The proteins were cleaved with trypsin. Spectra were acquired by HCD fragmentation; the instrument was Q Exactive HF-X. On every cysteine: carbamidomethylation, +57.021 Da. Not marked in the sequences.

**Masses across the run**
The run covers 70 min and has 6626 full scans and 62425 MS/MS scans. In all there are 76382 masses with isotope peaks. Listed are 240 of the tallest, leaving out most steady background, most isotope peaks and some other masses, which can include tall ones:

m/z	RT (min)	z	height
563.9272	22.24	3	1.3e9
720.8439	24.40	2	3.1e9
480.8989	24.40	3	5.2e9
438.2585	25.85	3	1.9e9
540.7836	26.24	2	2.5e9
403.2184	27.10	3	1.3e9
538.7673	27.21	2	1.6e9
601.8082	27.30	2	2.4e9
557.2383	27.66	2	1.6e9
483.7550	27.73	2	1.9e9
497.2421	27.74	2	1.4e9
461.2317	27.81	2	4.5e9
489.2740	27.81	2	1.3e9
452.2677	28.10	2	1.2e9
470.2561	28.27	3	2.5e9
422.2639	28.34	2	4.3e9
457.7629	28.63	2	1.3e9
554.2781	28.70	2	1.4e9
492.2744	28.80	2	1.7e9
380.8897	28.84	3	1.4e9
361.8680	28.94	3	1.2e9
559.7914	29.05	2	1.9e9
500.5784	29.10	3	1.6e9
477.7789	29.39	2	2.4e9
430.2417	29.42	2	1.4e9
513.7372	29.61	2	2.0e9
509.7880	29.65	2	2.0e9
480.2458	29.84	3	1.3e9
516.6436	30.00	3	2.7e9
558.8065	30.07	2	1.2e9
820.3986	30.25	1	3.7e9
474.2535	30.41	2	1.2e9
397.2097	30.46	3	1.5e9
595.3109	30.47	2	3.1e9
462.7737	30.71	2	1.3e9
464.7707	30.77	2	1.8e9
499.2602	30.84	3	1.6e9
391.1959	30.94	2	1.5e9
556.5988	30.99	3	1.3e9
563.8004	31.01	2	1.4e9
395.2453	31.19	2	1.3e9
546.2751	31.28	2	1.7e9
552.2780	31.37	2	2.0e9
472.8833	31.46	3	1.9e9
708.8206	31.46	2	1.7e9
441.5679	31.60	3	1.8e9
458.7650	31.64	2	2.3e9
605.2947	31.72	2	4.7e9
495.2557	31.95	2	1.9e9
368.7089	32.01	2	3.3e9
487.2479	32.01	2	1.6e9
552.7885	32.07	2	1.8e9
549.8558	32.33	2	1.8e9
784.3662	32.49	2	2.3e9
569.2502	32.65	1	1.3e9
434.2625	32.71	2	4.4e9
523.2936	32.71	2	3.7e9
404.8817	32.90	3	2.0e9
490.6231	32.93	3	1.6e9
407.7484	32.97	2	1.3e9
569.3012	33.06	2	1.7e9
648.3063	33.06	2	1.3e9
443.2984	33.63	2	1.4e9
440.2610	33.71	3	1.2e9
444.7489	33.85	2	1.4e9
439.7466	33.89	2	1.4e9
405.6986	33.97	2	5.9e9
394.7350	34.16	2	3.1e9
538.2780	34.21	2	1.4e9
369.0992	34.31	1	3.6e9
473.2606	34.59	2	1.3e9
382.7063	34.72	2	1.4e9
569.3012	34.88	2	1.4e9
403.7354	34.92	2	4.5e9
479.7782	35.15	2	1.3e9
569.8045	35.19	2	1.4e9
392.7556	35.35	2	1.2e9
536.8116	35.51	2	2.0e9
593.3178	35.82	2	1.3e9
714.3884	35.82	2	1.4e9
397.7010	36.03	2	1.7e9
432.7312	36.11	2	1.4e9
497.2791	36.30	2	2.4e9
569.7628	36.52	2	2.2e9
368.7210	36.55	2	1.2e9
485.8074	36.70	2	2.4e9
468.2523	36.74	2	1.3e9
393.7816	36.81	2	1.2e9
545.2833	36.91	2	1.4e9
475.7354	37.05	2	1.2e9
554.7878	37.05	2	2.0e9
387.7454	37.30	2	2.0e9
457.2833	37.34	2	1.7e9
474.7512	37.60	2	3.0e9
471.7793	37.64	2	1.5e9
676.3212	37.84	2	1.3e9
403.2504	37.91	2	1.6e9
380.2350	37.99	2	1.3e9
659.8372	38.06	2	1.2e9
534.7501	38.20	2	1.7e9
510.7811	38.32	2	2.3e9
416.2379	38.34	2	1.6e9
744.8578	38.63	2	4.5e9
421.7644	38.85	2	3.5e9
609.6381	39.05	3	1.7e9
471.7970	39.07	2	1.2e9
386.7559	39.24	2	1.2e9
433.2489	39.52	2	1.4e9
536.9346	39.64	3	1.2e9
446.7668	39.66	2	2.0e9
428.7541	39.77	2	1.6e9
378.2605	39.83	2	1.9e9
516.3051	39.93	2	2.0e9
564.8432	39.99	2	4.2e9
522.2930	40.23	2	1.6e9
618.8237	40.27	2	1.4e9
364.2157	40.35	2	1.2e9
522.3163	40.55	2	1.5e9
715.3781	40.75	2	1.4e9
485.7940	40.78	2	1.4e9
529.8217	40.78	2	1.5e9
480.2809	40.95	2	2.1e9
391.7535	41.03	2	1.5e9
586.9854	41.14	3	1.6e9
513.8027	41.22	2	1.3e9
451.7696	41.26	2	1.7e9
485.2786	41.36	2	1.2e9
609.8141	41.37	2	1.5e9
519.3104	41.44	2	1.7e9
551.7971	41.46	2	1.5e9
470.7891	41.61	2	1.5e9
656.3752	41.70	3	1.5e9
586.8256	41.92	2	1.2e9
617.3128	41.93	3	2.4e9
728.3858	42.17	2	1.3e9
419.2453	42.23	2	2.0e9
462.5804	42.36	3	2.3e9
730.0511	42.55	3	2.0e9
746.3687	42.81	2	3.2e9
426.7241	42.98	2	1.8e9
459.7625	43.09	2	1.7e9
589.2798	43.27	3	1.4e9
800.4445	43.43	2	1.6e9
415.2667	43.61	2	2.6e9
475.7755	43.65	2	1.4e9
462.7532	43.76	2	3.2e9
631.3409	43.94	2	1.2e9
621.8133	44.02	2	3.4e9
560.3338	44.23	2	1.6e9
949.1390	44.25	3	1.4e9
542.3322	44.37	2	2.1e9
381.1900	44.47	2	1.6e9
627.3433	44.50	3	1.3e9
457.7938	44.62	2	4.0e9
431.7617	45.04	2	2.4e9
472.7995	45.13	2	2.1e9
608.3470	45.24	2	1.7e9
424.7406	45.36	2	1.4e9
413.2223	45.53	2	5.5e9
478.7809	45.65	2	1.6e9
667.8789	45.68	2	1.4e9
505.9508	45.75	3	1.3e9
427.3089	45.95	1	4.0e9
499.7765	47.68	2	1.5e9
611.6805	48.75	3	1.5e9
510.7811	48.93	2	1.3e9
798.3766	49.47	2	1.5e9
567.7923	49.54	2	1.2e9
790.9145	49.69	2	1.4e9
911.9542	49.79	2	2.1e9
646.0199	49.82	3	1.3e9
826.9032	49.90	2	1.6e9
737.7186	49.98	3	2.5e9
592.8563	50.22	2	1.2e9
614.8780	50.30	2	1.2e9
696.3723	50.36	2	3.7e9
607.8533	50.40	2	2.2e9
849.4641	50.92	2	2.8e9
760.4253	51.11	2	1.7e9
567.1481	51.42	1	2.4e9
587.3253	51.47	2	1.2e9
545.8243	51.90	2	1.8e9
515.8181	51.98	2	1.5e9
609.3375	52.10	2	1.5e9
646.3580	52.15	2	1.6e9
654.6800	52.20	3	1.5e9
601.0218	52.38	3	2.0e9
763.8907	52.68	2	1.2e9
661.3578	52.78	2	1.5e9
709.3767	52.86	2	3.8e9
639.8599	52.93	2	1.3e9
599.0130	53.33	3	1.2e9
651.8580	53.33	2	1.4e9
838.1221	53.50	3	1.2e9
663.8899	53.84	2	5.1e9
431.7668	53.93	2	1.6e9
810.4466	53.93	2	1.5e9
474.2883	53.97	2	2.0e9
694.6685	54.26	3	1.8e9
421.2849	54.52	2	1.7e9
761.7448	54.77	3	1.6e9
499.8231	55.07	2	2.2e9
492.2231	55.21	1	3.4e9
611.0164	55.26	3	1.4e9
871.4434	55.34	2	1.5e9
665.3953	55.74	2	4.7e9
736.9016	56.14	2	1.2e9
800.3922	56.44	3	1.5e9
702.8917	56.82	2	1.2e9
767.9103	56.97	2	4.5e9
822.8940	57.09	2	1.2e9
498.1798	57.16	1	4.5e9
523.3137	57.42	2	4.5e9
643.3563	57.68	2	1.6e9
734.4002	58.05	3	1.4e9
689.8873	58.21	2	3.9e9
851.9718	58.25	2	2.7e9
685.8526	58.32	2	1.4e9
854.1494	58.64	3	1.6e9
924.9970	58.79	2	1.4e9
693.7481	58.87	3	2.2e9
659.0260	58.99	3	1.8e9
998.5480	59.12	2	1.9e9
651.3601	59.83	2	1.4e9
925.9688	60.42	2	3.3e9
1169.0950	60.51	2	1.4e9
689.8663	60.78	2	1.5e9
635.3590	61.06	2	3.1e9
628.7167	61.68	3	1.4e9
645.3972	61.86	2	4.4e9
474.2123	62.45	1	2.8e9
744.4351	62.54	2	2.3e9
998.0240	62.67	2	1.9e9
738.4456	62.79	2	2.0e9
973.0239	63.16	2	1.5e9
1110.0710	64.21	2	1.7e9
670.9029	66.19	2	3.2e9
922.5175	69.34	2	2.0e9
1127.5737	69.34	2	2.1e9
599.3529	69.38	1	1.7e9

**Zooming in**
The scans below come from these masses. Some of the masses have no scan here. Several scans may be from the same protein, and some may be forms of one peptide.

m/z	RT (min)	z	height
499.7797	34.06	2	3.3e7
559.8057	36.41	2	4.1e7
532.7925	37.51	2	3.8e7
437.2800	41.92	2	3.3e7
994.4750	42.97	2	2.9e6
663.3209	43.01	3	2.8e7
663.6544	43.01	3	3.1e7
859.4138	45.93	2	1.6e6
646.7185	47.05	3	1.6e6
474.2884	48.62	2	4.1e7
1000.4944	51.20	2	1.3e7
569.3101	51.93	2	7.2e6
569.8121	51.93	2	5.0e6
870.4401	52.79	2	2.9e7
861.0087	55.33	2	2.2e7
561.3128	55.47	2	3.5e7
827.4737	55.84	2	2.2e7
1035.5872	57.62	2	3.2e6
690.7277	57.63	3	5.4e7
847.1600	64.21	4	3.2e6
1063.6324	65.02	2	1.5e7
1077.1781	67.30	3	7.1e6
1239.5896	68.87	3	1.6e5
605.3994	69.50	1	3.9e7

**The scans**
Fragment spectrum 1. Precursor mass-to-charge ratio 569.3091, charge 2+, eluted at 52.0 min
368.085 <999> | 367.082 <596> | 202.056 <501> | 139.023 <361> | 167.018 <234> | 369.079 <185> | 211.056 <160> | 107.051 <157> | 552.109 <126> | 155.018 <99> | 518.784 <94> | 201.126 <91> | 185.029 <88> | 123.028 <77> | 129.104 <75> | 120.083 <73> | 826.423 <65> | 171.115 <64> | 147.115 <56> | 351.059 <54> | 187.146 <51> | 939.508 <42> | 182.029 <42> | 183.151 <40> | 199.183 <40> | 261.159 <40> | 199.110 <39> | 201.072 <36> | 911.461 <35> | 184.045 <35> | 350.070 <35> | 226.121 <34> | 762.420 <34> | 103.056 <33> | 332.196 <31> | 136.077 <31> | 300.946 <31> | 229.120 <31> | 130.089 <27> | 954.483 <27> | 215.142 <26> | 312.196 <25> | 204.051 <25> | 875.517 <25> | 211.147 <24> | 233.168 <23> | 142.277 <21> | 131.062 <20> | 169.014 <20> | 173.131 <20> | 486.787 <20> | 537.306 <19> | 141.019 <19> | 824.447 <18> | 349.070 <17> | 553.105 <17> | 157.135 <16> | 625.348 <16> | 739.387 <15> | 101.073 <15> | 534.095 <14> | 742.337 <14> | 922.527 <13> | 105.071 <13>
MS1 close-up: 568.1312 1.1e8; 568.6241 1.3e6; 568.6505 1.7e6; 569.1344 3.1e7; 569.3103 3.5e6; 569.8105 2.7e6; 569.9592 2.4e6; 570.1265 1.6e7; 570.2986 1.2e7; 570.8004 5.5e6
First choice: TPLSM[Oxidation]FLANK
Match confidence: 70%
Other candidates: TPLSMYLANK (confidence 20%)
Different peptides fit this precursor.
Ion assignments (best match):
147.115: y(1)
261.159: y(2)
332.196: y(3)
739.387: y(6)
826.423: y(7)
939.508: y(8)
518.784: y(9)++
199.110: b(2)
312.196: b(3)
129.104: y(1)-H2O
130.089: y(1)-NH3
762.420: y(7)-CH4SO
486.787: y(9)-CH4SO++
171.115: a(2)
537.306: parent-CH4SO++
120.083: imm. F

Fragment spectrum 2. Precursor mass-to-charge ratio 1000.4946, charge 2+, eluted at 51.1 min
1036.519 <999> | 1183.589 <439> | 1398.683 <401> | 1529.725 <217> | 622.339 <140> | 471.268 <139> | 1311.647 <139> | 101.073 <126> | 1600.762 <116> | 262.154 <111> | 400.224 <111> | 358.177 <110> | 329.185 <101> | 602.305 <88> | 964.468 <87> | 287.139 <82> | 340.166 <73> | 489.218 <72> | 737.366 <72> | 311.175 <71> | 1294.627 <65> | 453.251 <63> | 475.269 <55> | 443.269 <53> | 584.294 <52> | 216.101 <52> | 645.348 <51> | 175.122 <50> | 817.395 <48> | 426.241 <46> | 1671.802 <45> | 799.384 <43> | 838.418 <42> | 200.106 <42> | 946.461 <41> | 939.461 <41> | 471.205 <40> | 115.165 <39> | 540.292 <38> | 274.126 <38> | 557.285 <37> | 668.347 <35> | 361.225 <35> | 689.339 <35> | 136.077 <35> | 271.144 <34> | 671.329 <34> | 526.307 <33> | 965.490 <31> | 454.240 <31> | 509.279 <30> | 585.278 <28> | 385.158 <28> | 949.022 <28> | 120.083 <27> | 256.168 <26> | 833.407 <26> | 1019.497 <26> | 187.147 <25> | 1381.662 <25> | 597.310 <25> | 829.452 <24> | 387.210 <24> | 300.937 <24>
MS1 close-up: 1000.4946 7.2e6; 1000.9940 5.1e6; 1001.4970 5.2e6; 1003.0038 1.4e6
First choice: LSQAAMSQFPTTDFNVSR
Match confidence: 99%
Ion assignments:
175.122: y(1)
262.154: y(2)
361.225: y(3)
475.269: y(4)
622.339: y(5)
737.366: y(6)
838.418: y(7)
939.461: y(8)
1036.519: y(9)
1183.589: y(10)
1311.647: y(11)
1398.683: y(12)
1529.725: y(13)
1600.762: y(14)
1671.802: y(15)
329.185: b(3)
400.224: b(4)
602.305: b(6)
689.339: b(7)
817.395: b(8)
964.468: b(9)
1019.497: y(9)-NH3
1294.627: y(11)-NH3
1381.662: y(12)-NH3
311.175: b(3)-H2O
453.251: b(5)-H2O
454.240: b(5)-NH3
584.294: b(6)-H2O
585.278: b(6)-NH3
671.329: b(7)-H2O
799.384: b(8)-H2O
946.461: b(9)-H2O
200.106: int. QA
216.101: int. SQ
271.144: int. QAA
274.126: int. AAM
287.139: int. SQA
358.177: int. SQAA
101.073: imm. Q
120.083: imm. F

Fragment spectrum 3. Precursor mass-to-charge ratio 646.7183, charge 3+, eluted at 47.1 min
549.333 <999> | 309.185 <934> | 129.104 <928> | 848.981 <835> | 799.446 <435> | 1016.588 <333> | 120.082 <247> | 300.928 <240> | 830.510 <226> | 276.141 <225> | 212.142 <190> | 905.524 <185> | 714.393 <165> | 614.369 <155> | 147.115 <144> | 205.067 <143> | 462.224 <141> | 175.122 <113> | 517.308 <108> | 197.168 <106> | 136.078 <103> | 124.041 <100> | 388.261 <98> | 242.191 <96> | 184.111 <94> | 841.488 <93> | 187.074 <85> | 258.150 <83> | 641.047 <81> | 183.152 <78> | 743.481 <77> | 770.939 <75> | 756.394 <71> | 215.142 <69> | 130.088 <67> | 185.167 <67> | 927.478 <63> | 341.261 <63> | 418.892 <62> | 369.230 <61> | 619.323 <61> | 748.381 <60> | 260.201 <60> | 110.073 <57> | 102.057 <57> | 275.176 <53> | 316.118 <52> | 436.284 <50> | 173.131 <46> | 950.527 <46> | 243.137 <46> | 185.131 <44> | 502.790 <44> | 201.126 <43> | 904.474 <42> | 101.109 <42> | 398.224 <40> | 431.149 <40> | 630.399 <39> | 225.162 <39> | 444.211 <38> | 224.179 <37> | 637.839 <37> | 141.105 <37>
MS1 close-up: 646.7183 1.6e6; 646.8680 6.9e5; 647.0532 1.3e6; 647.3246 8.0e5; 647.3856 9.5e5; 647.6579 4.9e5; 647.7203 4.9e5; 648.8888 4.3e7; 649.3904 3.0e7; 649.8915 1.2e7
First choice: KIVGLTNDPELLNSIRR
Match confidence: 99%
Ion assignments:
175.122: y(1)
436.284: y(7)++
549.333: y(9)++
714.393: y(12)++
770.939: y(13)++
799.446: y(14)++
848.981: y(15)++
905.524: y(16)++
242.191: b(2)
341.261: b(3)
841.488: b(8)
224.179: b(2)-H2O
225.162: b(2)-NH3
101.109: a(1)
641.047: parent-NH3+++
102.057: imm. E
Likely interfering peptide: M[Oxidation]KWSLLELQK (2+), giving y(1) 147.115, y(2) 275.176, b(2) 276.141, y(3) 388.261, b(3) 462.224, y(4) 517.308, y(6) 743.481, y(7) 830.510, b(7) 904.474, y(8) 1016.588

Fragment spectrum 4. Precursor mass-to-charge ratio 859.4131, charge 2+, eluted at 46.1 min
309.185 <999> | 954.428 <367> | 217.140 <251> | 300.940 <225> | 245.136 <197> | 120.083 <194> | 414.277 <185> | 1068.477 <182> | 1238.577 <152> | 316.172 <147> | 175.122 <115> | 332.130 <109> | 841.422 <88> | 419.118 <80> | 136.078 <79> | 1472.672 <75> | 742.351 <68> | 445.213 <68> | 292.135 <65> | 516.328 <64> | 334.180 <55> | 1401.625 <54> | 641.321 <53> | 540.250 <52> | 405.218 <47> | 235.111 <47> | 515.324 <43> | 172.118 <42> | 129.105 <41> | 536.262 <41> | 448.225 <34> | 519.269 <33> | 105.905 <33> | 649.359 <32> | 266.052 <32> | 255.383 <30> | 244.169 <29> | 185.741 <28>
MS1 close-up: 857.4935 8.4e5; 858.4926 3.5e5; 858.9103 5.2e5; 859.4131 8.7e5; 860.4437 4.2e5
First choice: MIAYGLNPDTTYSDR with an M+1 precursor
Match confidence: 99%
Ion assignments:
175.122: y(1)
540.250: y(4)
742.351: y(6)
954.428: y(8)
1068.477: y(9)
1238.577: y(11)
1472.672: y(13)
245.136: b(2)
316.172: b(3)
536.262: b(5)
217.140: a(2)
235.111: int. AY
292.135: int. AYG
334.180: int. YGL
405.218: int. IAYG
448.225: int. YGLN
136.078: imm. Y

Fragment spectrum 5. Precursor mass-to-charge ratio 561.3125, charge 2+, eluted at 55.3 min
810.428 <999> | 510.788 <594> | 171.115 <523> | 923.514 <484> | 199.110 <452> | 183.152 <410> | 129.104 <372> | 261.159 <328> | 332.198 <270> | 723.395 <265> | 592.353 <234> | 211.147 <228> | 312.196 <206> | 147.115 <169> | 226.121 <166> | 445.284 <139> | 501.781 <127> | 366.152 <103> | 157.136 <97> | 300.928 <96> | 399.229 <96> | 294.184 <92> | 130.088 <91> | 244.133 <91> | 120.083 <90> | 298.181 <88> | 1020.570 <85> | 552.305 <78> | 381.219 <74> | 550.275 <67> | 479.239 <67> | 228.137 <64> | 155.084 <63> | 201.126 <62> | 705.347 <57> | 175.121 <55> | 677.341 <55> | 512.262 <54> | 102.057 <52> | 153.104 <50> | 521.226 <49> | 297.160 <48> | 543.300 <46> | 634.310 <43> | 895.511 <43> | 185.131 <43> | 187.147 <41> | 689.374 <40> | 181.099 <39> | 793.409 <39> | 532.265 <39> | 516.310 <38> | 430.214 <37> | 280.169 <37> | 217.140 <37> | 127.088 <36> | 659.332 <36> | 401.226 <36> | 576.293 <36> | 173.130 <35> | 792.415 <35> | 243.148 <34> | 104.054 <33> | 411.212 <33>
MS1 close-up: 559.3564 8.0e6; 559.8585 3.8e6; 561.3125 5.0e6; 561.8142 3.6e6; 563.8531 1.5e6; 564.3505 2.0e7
First choice: TPLSMFLANK
Match confidence: 99%
Ion assignments:
147.115: y(1)
261.159: y(2)
332.198: y(3)
445.284: y(4)
592.353: y(5)
723.395: y(6)
810.428: y(7)
923.514: y(8)
1020.570: y(9)
510.788: y(9)++
199.110: b(2)
312.196: b(3)
399.229: b(4)
677.341: b(6)
129.104: y(1)-H2O
130.088: y(1)-NH3
243.148: y(2)-H2O
244.133: y(2)-NH3
792.415: y(7)-H2O
793.409: y(7)-NH3
501.781: y(9)-H2O++
181.099: b(2)-H2O
294.184: b(3)-H2O
381.219: b(4)-H2O
512.262: b(5)-H2O
659.332: b(6)-H2O
171.115: a(2)
552.305: parent-H2O++
157.136: int. LA-CO
173.130: int. LS-CO
183.152: int. PL-CO
185.131: int. LA
201.126: int. LS
211.147: int. PL
280.169: int. PLS-H2O
298.181: int. PLS
366.152: int. SMF
479.239: int. LSMF
576.293: int. PLSMF
689.374: int. PLSMFL
104.054: imm. M
120.083: imm. F

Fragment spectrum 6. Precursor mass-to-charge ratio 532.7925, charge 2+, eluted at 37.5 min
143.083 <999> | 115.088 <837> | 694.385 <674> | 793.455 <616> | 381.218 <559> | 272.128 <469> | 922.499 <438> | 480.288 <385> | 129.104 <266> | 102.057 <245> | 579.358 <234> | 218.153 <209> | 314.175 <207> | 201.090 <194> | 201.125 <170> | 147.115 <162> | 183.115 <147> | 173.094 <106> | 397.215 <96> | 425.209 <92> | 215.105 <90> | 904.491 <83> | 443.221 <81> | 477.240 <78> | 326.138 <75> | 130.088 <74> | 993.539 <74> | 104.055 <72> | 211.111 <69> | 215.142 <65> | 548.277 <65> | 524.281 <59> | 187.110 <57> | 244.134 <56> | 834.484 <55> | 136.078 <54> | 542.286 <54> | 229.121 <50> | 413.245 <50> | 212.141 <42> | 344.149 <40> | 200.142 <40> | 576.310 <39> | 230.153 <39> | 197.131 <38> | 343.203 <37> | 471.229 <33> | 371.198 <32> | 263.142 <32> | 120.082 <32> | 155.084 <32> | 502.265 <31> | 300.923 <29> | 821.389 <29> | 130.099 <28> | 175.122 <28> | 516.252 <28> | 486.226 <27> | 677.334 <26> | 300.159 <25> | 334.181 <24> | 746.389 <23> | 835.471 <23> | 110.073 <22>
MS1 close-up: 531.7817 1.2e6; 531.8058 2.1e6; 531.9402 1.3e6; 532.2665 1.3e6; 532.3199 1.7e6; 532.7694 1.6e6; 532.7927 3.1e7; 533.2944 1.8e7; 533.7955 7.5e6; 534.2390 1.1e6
First choice: AAEVDVVYAK
Match confidence: 99%
Ion assignments:
147.115: y(1)
218.153: y(2)
381.218: y(3)
480.288: y(4)
579.358: y(5)
694.385: y(6)
793.455: y(7)
922.499: y(8)
993.539: y(9)
143.083: b(2)
272.128: b(3)
371.198: b(4)
486.226: b(5)
129.104: y(1)-H2O
130.088: y(1)-NH3
200.142: y(2)-H2O
201.125: y(2)-NH3
904.491: y(8)-H2O
115.088: a(2)
244.134: a(3)
343.203: a(4)
524.281: parent-NH3++
173.094: int. AE-CO
187.110: int. VD-CO
201.090: int. AE
211.111: int. EV-H2O
215.105: int. VD
229.121: int. EV
263.142: int. VY
300.159: int. AEV
314.175: int. VDV
326.138: int. EVD-H2O
334.181: int. VYA
344.149: int. EVD
413.245: int. VDVV
443.221: int. EVDV
477.240: int. DVVY
102.057: imm. E
136.078: imm. Y

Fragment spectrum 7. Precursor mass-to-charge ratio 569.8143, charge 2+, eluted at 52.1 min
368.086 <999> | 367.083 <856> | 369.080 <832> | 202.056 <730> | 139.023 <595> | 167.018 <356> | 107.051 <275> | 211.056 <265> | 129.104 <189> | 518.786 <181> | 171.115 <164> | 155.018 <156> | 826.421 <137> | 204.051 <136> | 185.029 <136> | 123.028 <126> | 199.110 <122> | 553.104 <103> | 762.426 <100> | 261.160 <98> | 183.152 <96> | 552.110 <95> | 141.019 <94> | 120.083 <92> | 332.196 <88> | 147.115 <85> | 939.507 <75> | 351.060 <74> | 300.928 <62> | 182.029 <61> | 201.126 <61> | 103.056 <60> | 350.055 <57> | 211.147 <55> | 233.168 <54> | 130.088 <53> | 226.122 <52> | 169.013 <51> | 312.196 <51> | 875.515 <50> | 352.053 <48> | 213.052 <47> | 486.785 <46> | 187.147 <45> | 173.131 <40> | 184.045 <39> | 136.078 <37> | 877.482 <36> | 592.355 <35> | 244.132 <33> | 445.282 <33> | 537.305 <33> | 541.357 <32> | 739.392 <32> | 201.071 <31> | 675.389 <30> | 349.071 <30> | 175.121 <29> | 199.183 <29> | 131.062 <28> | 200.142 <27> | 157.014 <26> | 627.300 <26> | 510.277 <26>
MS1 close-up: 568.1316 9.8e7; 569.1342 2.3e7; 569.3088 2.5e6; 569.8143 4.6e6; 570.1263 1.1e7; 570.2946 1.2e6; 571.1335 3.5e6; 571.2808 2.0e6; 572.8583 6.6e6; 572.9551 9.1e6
First choice: TPLSM[Oxidation]FLANK with an M+1 precursor
Match confidence: 90%
Ion assignments:
147.115: y(1)
261.160: y(2)
332.196: y(3)
445.282: y(4)
592.355: y(5)
739.392: y(6)
826.421: y(7)
939.507: y(8)
518.786: y(9)++
199.110: b(2)
312.196: b(3)
129.104: y(1)-H2O
130.088: y(1)-NH3
244.132: y(2)-NH3
675.389: y(6)-CH4SO
762.426: y(7)-CH4SO
875.515: y(8)-CH4SO
486.785: y(9)-CH4SO++
510.277: y(9)-NH3++
171.115: a(2)
120.083: imm. F

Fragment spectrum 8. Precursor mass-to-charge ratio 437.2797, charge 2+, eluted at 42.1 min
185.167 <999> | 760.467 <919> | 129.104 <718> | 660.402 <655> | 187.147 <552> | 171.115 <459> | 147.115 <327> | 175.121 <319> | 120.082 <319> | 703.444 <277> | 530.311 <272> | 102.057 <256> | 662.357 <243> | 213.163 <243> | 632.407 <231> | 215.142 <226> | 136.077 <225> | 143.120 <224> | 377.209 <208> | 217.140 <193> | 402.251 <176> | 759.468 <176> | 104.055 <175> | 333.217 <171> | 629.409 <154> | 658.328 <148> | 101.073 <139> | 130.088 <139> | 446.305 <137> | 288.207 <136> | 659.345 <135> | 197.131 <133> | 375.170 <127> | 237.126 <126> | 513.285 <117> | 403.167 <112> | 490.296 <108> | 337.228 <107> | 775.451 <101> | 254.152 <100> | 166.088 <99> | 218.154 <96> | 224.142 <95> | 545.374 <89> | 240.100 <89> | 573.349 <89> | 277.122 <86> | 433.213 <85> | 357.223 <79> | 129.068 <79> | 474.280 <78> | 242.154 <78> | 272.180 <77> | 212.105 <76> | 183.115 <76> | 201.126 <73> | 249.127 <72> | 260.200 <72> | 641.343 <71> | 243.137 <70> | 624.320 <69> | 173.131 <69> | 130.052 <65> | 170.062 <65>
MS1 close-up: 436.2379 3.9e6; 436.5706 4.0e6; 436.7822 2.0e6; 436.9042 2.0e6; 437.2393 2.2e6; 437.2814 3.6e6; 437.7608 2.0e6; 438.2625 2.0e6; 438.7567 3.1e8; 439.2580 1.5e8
First choice: LGASVLSVK
Match confidence: 99%
Ion assignments:
147.115: y(1)
333.217: y(3)
446.305: y(4)
545.374: y(5)
632.407: y(6)
703.444: y(7)
760.467: y(8)
171.115: b(2)
242.154: b(3)
129.104: y(1)-H2O
130.088: y(1)-NH3
215.142: y(4)-NH3++
224.142: b(3)-H2O
143.120: a(2)

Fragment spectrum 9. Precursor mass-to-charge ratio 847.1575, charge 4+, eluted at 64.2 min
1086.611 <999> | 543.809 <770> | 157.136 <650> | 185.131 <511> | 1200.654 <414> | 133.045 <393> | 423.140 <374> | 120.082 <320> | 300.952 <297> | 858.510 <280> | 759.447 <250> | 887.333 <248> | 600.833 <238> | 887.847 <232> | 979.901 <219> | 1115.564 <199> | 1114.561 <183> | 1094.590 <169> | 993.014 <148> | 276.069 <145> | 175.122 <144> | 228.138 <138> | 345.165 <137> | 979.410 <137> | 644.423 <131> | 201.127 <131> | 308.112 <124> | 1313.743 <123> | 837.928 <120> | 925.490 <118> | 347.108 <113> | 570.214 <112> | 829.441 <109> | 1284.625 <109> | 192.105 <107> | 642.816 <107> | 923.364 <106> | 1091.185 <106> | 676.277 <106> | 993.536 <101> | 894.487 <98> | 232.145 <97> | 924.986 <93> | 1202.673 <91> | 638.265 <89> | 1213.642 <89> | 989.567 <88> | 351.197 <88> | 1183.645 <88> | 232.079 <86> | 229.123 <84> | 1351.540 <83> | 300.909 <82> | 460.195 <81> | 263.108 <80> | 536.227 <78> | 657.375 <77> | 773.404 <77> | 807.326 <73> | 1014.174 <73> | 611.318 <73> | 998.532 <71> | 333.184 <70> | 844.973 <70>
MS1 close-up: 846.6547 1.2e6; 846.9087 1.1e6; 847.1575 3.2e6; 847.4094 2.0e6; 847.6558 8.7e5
First choice: IACDFCQEHNLFCFDLLNPMVDEIVKR with an M+2 precursor
Match confidence: 45%
Other candidates: IACDFCQEHN[Deamidated]LFCFDLLNPMVDEIVKR with an M+1 precursor (confidence 35%); IACDFCQ[Deamidated]EHNLFCFDLLNPMVDEIVKR with an M+1 precursor (confidence 10%)
The extra dalton could be deamidation or an isotope peak.
Ion assignments (best match):
175.122: y(1)
644.423: y(5)
759.447: y(6)
858.510: y(7)
989.567: y(8)
1086.611: y(9)
543.809: y(9)++
1200.654: y(10)
600.833: y(10)++
1313.743: y(11)
657.375: y(11)++
844.973: y(14)++
924.986: y(15)++
185.131: b(2)
345.165: b(3)
460.195: b(4)
979.410: b(15)++
157.136: a(2)
201.127: int. DL-CO
228.138: int. NL
229.123: int. DL
232.079: int. AC
263.108: int. DF
276.069: int. CD
308.112: int. FC
347.108: int. ACD
423.140: int. CDF
536.227: int. CFDL
570.214: int. FCFD
120.082: imm. F
133.045: imm. C(cam)
925.490: y(15)++ 13C

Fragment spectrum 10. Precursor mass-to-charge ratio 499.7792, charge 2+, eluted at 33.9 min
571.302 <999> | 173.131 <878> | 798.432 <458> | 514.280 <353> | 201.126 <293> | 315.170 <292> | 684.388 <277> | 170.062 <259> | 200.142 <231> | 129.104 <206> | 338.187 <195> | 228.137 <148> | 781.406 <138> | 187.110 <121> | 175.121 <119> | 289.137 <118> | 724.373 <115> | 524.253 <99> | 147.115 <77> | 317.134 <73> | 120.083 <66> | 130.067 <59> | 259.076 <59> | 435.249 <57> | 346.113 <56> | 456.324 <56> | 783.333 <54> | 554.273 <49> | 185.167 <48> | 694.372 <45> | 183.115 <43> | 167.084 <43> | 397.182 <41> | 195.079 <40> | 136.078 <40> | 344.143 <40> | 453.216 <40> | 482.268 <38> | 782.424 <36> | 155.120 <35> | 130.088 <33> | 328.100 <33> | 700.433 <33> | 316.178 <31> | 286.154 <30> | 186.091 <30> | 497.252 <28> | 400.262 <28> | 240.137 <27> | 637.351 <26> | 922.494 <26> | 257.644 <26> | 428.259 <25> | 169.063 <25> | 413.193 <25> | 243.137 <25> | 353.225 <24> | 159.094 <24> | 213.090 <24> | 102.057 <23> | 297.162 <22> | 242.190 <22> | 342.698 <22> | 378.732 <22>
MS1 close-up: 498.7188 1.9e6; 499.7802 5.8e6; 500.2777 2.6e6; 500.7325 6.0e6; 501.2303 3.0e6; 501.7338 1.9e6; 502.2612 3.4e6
First choice: SLNLGPNQR
Match confidence: 99%
Ion assignments:
175.121: y(1)
514.280: y(4)
257.644: y(4)++
571.302: y(5)
286.154: y(5)++
684.388: y(6)
342.698: y(6)++
798.432: y(7)
201.126: b(2)
315.170: b(3)
428.259: b(4)
497.252: y(4)-NH3
554.273: y(5)-NH3
781.406: y(7)-NH3
183.115: b(2)-H2O
297.162: b(3)-H2O
173.131: a(2)
400.262: a(4)
200.142: int. LN-CO
228.137: int. LN

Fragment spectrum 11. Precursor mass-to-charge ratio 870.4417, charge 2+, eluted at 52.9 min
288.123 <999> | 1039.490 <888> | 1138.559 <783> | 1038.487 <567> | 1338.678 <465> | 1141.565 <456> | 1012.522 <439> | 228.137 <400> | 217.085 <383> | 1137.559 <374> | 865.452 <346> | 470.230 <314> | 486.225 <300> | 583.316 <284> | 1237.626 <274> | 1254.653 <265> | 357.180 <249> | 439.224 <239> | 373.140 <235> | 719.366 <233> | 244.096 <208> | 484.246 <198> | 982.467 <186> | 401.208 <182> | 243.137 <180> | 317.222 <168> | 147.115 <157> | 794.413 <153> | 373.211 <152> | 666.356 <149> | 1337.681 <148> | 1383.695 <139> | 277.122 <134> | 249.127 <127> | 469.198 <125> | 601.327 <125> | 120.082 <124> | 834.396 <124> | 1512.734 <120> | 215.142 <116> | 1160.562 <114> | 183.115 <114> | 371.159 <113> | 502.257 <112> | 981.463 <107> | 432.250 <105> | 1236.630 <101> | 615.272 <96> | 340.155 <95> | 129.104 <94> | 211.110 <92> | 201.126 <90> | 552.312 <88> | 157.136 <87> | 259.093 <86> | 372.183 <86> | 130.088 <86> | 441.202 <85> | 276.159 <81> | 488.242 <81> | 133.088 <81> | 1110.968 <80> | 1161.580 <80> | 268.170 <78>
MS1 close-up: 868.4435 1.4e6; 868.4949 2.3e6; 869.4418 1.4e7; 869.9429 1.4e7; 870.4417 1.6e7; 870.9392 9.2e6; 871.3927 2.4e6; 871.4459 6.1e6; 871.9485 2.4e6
First choice: INEELEFAQNLYEK
Match confidence: 99%
Ion assignments:
147.115: y(1)
276.159: y(2)
439.224: y(3)
552.312: y(4)
666.356: y(5)
794.413: y(6)
865.452: y(7)
1012.522: y(8)
1141.565: y(9)
1254.653: y(10)
1383.695: y(11)
1512.734: y(12)
228.137: b(2)
357.180: b(3)
486.225: b(4)
129.104: y(1)-H2O
130.088: y(1)-NH3
1236.630: y(10)-H2O
1237.626: y(10)-NH3
211.110: b(2)-NH3
340.155: b(3)-NH3
469.198: b(4)-NH3
372.183: int. EEL
373.140: int. NEE
120.082: imm. F
Likely interfering peptide: TDAITVVGFDGTEDGLK (2+), giving b(2) 217.085, b(3) 288.123, y(3) 317.222, b(4) 401.208, y(4) 432.250, b(5) 502.257, b(6) 601.327, y(7) 719.366, y(8) 834.396, y(9) 981.463, y(10) 1038.487, y(11) 1137.559, y(13) 1337.681

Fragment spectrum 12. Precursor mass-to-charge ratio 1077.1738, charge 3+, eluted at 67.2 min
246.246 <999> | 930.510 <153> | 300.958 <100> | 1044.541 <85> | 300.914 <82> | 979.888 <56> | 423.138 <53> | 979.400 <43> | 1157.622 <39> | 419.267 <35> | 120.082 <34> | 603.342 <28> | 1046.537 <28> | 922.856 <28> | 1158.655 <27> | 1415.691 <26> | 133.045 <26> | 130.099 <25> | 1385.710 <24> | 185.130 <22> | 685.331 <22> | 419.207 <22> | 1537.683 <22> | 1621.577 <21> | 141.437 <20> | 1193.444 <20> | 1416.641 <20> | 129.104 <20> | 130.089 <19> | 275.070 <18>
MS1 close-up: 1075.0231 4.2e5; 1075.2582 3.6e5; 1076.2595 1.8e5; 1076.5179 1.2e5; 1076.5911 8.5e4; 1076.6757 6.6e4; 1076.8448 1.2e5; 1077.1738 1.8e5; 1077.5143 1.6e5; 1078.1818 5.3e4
First choice: IACDFCQEHNLFCFDLLNPMVDEIVK with an M+2 precursor
Match confidence: 45%
Other candidates: IACDFCQEHN[Deamidated]LFCFDLLNPMVDEIVK with an M+1 precursor (confidence 35%); IACDFCQ[Deamidated]EHNLFCFDLLNPMVDEIVK with an M+1 precursor (confidence 10%)
The extra dalton could be deamidation or an isotope peak.
Ion assignments (best match):
603.342: y(5)
930.510: y(8)
1044.541: y(9)
1157.622: y(10)
185.130: b(2)
979.400: b(15)++
129.104: y(1)-H2O
130.089: y(1)-NH3
423.138: int. CDF
685.331: int. PMVDEI
120.082: imm. F
133.045: imm. C(cam)

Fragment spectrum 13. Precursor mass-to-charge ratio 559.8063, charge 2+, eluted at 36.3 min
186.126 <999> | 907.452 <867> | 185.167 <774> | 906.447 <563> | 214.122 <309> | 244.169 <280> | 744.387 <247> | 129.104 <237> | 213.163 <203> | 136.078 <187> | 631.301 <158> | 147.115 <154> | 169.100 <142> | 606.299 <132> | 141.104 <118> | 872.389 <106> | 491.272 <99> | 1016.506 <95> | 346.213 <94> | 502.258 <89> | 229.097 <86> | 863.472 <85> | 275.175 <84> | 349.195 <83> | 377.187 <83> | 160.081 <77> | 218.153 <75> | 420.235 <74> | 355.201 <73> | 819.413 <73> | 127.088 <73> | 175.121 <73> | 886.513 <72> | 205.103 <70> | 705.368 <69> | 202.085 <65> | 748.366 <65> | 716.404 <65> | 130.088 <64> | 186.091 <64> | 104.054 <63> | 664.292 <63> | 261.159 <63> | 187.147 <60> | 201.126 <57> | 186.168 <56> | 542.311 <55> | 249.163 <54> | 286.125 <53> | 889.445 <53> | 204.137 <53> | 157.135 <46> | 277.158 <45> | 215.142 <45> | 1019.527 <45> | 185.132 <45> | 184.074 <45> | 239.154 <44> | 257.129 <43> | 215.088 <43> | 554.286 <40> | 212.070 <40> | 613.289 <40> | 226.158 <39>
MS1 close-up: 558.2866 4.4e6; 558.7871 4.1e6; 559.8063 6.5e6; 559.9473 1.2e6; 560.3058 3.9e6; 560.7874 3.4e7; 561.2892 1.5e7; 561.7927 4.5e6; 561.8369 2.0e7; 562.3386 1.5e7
First choice: VISNVDAAMAK
Match confidence: 99%
Ion assignments:
147.115: y(1)
218.153: y(2)
349.195: y(3)
420.235: y(4)
491.272: y(5)
606.299: y(6)
705.368: y(7)
819.413: y(8)
906.447: y(9)
1019.527: y(10)
213.163: b(2)
129.104: y(1)-H2O
130.088: y(1)-NH3
201.126: y(2)-NH3
185.167: a(2)
104.054: imm. M
Likely interfering peptide: NVYLEEEPK (2+), giving b(2) 214.122, y(2) 244.169, b(3) 377.187, y(4) 502.258, y(5) 631.301, y(6) 744.387, b(6) 748.366, y(7) 907.452

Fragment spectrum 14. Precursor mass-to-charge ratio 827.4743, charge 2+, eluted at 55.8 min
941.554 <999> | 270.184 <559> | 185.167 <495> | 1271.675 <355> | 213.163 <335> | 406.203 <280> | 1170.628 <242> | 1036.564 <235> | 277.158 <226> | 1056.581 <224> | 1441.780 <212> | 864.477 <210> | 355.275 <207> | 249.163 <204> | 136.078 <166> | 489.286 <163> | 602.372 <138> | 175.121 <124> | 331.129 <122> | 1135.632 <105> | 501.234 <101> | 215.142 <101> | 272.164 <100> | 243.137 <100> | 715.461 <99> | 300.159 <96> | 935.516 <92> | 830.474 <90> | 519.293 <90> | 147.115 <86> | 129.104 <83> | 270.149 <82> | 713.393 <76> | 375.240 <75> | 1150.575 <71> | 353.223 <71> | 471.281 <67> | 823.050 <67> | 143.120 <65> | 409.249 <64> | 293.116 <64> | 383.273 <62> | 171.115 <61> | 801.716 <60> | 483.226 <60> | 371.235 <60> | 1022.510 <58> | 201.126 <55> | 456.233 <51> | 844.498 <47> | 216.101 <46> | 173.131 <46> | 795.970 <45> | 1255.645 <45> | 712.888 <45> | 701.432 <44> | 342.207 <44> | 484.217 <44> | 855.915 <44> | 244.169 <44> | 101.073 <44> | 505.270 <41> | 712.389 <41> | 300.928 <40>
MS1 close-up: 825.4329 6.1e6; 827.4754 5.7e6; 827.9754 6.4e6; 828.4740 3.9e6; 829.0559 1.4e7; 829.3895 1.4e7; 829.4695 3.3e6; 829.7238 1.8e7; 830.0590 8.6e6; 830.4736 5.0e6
First choice: IVGLTNDPELLNSIR
Match confidence: 99%
Ion assignments:
175.121: y(1)
375.240: y(3)
489.286: y(4)
602.372: y(5)
715.461: y(6)
844.498: y(7)
941.554: y(8)
471.281: y(8)++
1056.581: y(9)
1170.628: y(10)
1271.675: y(11)
1441.780: y(13)
213.163: b(2)
270.184: b(3)
383.273: b(4)
713.393: b(7)
712.389: y(13)-H2O++
712.888: y(13)-NH3++
185.167: a(2)
355.275: a(4)
143.120: int. GL-CO
171.115: int. GL
173.131: int. SI-CO
201.126: int. SI
215.142: int. LT
216.101: int. TN
243.137: int. EL
272.164: int. GLT
331.129: int. TND
371.235: int. VGLT
Likely interfering peptide: LYELVTAPQMVYVK (2+), giving y(1) 147.115, b(2) 277.158, b(3) 406.203, y(3) 409.249, y(7) 864.477, y(8) 935.516, y(9) 1036.564, y(10) 1135.632

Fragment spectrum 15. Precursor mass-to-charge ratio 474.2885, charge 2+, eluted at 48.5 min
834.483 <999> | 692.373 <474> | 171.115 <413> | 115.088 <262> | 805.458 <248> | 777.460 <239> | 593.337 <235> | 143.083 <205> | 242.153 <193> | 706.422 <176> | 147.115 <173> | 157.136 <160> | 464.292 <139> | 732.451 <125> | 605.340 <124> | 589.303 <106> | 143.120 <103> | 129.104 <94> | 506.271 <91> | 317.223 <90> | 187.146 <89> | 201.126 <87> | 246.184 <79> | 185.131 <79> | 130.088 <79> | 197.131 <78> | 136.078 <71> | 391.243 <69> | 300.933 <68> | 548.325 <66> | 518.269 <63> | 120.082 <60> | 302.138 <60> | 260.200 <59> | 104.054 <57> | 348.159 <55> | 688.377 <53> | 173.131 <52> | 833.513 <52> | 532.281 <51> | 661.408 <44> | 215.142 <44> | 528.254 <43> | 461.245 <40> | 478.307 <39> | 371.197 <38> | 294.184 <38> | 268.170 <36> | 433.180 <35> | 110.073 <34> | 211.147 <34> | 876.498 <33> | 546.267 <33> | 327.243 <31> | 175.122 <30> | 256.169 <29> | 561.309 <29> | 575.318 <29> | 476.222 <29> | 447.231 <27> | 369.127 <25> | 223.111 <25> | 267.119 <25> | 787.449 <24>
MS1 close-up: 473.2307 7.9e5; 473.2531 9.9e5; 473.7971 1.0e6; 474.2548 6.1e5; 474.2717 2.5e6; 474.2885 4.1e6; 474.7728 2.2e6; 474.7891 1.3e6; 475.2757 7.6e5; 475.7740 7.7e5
First choice: IGAIEFAVK
Match confidence: 99%
Ion assignments:
147.115: y(1)
246.184: y(2)
317.223: y(3)
464.292: y(4)
593.337: y(5)
706.422: y(6)
777.460: y(7)
834.483: y(8)
171.115: b(2)
242.153: b(3)
129.104: y(1)-H2O
130.088: y(1)-NH3
143.120: a(2)
157.136: int. AI-CO
185.131: int. AI
348.159: int. EFA
371.197: int. GAIE
447.231: int. EFAV
461.245: int. AIEF
120.082: imm. F
Likely interfering peptide: AALSVDMLK (2+), giving b(2) 143.083, b(3) 256.169, y(2) 260.200, y(3) 391.243, y(4) 506.271, y(5) 605.340, y(6) 692.373, y(7) 805.458, y(8) 876.498

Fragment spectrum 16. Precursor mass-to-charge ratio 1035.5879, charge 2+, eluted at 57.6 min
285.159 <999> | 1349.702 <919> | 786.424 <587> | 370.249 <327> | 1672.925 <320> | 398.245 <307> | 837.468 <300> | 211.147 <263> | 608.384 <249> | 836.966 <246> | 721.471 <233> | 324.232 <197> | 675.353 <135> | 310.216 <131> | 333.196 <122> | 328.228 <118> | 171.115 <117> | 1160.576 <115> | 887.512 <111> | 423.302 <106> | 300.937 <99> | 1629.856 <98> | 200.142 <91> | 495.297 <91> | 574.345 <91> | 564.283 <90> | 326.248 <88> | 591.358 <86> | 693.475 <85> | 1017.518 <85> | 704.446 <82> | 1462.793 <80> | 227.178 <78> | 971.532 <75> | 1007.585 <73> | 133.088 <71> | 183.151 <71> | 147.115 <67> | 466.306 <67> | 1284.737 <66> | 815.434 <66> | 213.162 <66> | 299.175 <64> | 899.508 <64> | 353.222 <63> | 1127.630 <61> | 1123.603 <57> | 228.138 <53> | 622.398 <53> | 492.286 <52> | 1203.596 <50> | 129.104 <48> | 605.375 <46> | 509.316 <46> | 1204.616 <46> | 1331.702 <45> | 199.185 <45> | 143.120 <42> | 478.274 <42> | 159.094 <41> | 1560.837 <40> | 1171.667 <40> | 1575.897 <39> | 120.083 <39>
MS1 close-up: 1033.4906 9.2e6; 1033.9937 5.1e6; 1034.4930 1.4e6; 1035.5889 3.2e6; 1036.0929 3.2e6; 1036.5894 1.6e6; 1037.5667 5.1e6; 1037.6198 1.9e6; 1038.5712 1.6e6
First choice: VANLPLIPESHIPDQLWK
Match confidence: 99%
Ion assignments:
147.115: y(1)
333.196: y(2)
574.345: y(4)
786.424: y(6)
899.508: y(7)
1123.603: y(9)
1349.702: y(11)
675.353: y(11)++
1462.793: y(12)
1672.925: y(14)
836.966: y(14)++
171.115: b(2)
285.159: b(3)
398.245: b(4)
495.297: b(5)
608.384: b(6)
721.471: b(7)
1171.667: b(11)
1284.737: b(12)
129.104: y(1)-H2O
1331.702: y(11)-H2O
478.274: b(5)-NH3
591.358: b(6)-NH3
704.446: b(7)-NH3
143.120: a(2)
370.249: a(4)
693.475: a(7)
183.151: int. LP-CO
199.185: int. LI-CO
200.142: int. NL-CO
211.147: int. LP
227.178: int. LI
228.138: int. NL
299.175: int. ANL
324.232: int. LPL
564.283: int. PESHI
159.094: imm. W
837.468: y(14)++ 13C

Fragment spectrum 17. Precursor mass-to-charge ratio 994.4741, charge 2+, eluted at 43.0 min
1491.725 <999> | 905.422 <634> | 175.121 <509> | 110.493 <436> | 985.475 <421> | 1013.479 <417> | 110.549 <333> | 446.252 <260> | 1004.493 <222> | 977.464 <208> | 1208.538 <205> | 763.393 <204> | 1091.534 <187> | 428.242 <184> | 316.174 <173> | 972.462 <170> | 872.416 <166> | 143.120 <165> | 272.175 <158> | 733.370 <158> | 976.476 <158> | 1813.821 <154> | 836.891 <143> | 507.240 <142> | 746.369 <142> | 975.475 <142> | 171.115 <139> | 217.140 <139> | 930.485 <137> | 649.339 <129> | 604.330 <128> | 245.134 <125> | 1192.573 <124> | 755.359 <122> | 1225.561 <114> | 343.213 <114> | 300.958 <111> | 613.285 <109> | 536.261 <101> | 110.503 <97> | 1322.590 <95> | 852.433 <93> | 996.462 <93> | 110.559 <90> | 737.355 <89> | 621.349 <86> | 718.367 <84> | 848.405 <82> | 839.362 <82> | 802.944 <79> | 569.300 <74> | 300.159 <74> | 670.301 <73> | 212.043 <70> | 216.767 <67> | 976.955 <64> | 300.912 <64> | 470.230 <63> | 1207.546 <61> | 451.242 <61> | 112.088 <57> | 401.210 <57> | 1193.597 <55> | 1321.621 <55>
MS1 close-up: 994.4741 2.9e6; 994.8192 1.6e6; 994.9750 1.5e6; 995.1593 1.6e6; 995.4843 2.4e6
First choice: MIAYGLNPDTTYSDRDR
Match confidence: 99%
Ion assignments:
175.121: y(1)
446.252: y(3)
1013.479: y(8)
507.240: y(8)++
1225.561: y(10)
613.285: y(10)++
670.301: y(11)++
755.359: y(13)++
836.891: y(14)++
872.416: y(15)++
245.134: b(2)
316.174: b(3)
536.261: b(5)
649.339: b(6)
763.393: b(7)
975.475: b(9)
1813.821: b(16)
428.242: y(3)-H2O
996.462: y(8)-NH3
1207.546: y(10)-H2O
1208.538: y(10)-NH3
1322.590: y(11)-NH3
1491.725: y(13)-H2O
746.369: b(7)-NH3
217.140: a(2)
621.349: a(6)
985.475: parent-H2O++
112.088: imm. R-NH3
976.476: b(9) 13C

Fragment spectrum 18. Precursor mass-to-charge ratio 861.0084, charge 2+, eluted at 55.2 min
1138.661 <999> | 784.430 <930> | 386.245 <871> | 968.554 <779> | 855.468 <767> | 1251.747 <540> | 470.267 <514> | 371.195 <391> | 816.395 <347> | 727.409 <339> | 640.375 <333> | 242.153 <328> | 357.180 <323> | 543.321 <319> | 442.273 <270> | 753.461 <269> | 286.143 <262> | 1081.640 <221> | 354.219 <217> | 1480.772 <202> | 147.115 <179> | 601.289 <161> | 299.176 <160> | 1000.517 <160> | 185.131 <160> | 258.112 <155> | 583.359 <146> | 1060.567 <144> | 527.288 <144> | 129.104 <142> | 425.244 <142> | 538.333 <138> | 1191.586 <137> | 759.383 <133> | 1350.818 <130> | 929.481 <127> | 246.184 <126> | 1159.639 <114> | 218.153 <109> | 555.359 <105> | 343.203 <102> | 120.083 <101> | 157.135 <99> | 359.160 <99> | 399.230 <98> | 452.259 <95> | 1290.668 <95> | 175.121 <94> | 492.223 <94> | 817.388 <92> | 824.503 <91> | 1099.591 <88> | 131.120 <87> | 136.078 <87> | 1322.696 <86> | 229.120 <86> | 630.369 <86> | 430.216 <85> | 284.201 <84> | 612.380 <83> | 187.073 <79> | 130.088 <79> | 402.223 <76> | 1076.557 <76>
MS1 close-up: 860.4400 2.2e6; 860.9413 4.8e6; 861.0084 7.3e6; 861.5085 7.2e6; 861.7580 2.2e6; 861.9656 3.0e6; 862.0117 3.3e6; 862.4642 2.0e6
First choice: LAGEVIGIIAGPSPAEVK
Match confidence: 99%
Ion assignments:
147.115: y(1)
246.184: y(2)
543.321: y(5)
727.409: y(7)
784.430: y(8)
855.468: y(9)
968.554: y(10)
1081.640: y(11)
1138.661: y(12)
1251.747: y(13)
1350.818: y(14)
185.131: b(2)
242.153: b(3)
371.195: b(4)
470.267: b(5)
640.375: b(7)
753.461: b(8)
129.104: y(1)-H2O
130.088: y(1)-NH3
452.259: b(5)-H2O
157.135: a(2)
343.203: a(4)
442.273: a(5)
612.380: a(7)
187.073: int. GE
229.120: int. EV
258.112: int. AGE
284.201: int. IGI
286.143: int. GEV
357.180: int. AGEV
399.230: int. GEVI
Likely interfering peptide: AGLGMVDGM[Oxidation]LEMIPAAK (2+), giving y(2) 218.153, b(4) 299.176, y(4) 386.245, b(5) 430.216, y(6) 630.369, y(10) 1076.557, y(11) 1191.586, y(12) 1290.668

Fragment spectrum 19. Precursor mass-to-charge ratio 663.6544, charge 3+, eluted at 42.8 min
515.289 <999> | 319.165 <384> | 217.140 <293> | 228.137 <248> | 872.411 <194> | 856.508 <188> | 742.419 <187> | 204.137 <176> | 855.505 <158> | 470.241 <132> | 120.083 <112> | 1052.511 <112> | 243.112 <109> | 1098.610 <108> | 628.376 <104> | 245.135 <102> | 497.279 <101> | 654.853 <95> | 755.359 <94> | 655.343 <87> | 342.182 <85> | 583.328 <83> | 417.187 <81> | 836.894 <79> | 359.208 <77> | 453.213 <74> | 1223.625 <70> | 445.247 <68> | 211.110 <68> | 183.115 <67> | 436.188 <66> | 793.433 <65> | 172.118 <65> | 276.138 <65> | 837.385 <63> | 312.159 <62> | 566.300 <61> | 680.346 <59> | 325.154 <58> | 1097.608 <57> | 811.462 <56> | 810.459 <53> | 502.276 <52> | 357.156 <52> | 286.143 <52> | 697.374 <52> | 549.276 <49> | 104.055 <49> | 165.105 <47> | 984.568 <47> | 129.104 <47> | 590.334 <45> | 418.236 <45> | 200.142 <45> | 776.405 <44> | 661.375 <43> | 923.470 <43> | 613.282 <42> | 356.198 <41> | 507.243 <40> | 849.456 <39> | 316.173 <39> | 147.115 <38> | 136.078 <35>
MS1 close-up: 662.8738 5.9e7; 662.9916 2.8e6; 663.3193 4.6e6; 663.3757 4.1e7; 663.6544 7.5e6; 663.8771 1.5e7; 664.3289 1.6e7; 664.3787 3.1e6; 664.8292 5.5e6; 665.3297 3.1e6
First choice: MIAYGLNPDTTYSDRDR with an M+1 precursor
Match confidence: 90%
Ion assignments:
507.243: y(8)++
613.282: y(10)++
755.359: y(13)++
836.894: y(14)++
872.411: y(15)++
245.135: b(2)
316.173: b(3)
217.140: a(2)
104.055: imm. M
136.078: imm. Y

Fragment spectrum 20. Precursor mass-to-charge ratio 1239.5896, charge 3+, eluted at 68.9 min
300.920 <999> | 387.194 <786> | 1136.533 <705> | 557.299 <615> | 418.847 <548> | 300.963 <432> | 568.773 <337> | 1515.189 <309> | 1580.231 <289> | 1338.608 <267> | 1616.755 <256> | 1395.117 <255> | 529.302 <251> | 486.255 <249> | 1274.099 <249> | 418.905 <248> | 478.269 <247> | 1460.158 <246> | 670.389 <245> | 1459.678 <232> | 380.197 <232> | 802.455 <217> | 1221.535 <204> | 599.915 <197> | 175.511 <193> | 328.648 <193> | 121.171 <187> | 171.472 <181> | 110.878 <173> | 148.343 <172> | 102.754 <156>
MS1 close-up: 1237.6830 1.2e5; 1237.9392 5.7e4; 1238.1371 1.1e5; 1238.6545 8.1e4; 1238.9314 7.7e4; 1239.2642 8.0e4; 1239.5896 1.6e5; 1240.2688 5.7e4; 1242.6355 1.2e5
First choice: SGLEVAIQEIESGASFISSN[Deamidated]EDDSIPYFAHCVSR with an M+1 precursor
Match confidence: 60%
Ion assignments:
1136.533: y(9)
568.773: y(9)++
1338.608: y(24)++
1395.117: y(25)++
1459.678: y(26)++
1580.231: y(28)++
387.194: b(4)
486.255: b(5)
557.299: b(6)
670.389: b(7)
1221.535: y(22)-H2O++
1515.189: y(27)-NH3++
529.302: a(6)

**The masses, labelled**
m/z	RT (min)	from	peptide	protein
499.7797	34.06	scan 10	SLNLGPNQR	eutL
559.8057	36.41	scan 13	VISNVDAAMAK	eutL
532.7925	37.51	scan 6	AAEVDVVYAK	eutL
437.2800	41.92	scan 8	LGASVLSVK	eutL
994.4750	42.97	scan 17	MIAYGLNPDTTYSDRDR	Putative pyruvate, phosphate dikinase regulatory protein (A0AAW9K6T9)
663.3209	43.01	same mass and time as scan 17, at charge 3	MIAYGLNPDTTYSDRDR	Putative pyruvate, phosphate dikinase regulatory protein (A0AAW9K6T9)
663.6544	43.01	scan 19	MIAYGLNPDTTYSDRDR with an M+1 precursor	Putative pyruvate, phosphate dikinase regulatory protein (A0AAW9K6T9)
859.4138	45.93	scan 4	MIAYGLNPDTTYSDR with an M+1 precursor	Putative pyruvate, phosphate dikinase regulatory protein (A0AAW9K6T9)
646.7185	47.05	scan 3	KIVGLTNDPELLNSIRR	Putative pyruvate, phosphate dikinase regulatory protein (A0AAW9K6T9)
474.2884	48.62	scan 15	IGAIEFAVK	Putative pyruvate, phosphate dikinase regulatory protein (A0AAW9K6T9)
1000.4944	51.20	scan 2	LSQAAMSQFPTTDFNVSR	Putative pyruvate, phosphate dikinase regulatory protein (A0AAW9K6T9)
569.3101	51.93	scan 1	TPLSM[Oxidation]FLANK (uncertain)	Putative pyruvate, phosphate dikinase regulatory protein (A0AAW9K6T9), if the peptide is right
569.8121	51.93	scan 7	TPLSM[Oxidation]FLANK with an M+1 precursor	Putative pyruvate, phosphate dikinase regulatory protein (A0AAW9K6T9)
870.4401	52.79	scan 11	INEELEFAQNLYEK	Putative pyruvate, phosphate dikinase regulatory protein (A0AAW9K6T9)
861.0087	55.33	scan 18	LAGEVIGIIAGPSPAEVK	eutL
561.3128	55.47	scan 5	TPLSMFLANK	Putative pyruvate, phosphate dikinase regulatory protein (A0AAW9K6T9)
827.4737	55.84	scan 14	IVGLTNDPELLNSIR	Putative pyruvate, phosphate dikinase regulatory protein (A0AAW9K6T9)
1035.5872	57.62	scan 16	VANLPLIPESHIPDQLWK	Putative pyruvate, phosphate dikinase regulatory protein (A0AAW9K6T9)
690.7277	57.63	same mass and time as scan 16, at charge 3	VANLPLIPESHIPDQLWK	Putative pyruvate, phosphate dikinase regulatory protein (A0AAW9K6T9)
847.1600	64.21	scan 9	IACDFCQEHNLFCFDLLNPMVDEIVKR with an M+2 precursor (uncertain)	Putative pyruvate, phosphate dikinase regulatory protein (A0AAW9K6T9)
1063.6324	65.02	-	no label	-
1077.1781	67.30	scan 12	IACDFCQEHNLFCFDLLNPMVDEIVK with an M+2 precursor (uncertain)	Putative pyruvate, phosphate dikinase regulatory protein (A0AAW9K6T9)
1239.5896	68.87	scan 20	SGLEVAIQEIESGASFISSN[Deamidated]EDDSIPYFAHCVSR with an M+1 precursor (uncertain)	eutL, if the peptide is right
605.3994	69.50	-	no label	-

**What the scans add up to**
- Scans 2, 3, 4, 5, 7, 9, 11, 12, 14, 15, 16, 17 and 19: 11 peptides of Putative pyruvate, phosphate dikinase regulatory protein (RAK27_04905, A0AAW9K6T9). These scans cover residues 23-40, 76-102, 125-133, 159-168, 172-189, 194-210 and 213-243 of its 276 residues. Scan 1 may belong here too.
- Scans 6, 8, 10, 13 and 18: 5 peptides of Ethanolamine utilization microcompartment protein EutL (eutL, A0AAW9JWE1). These scans cover residues 6-34, 57-66 and 79-96 of its 217 residues. Scan 20 may belong here too.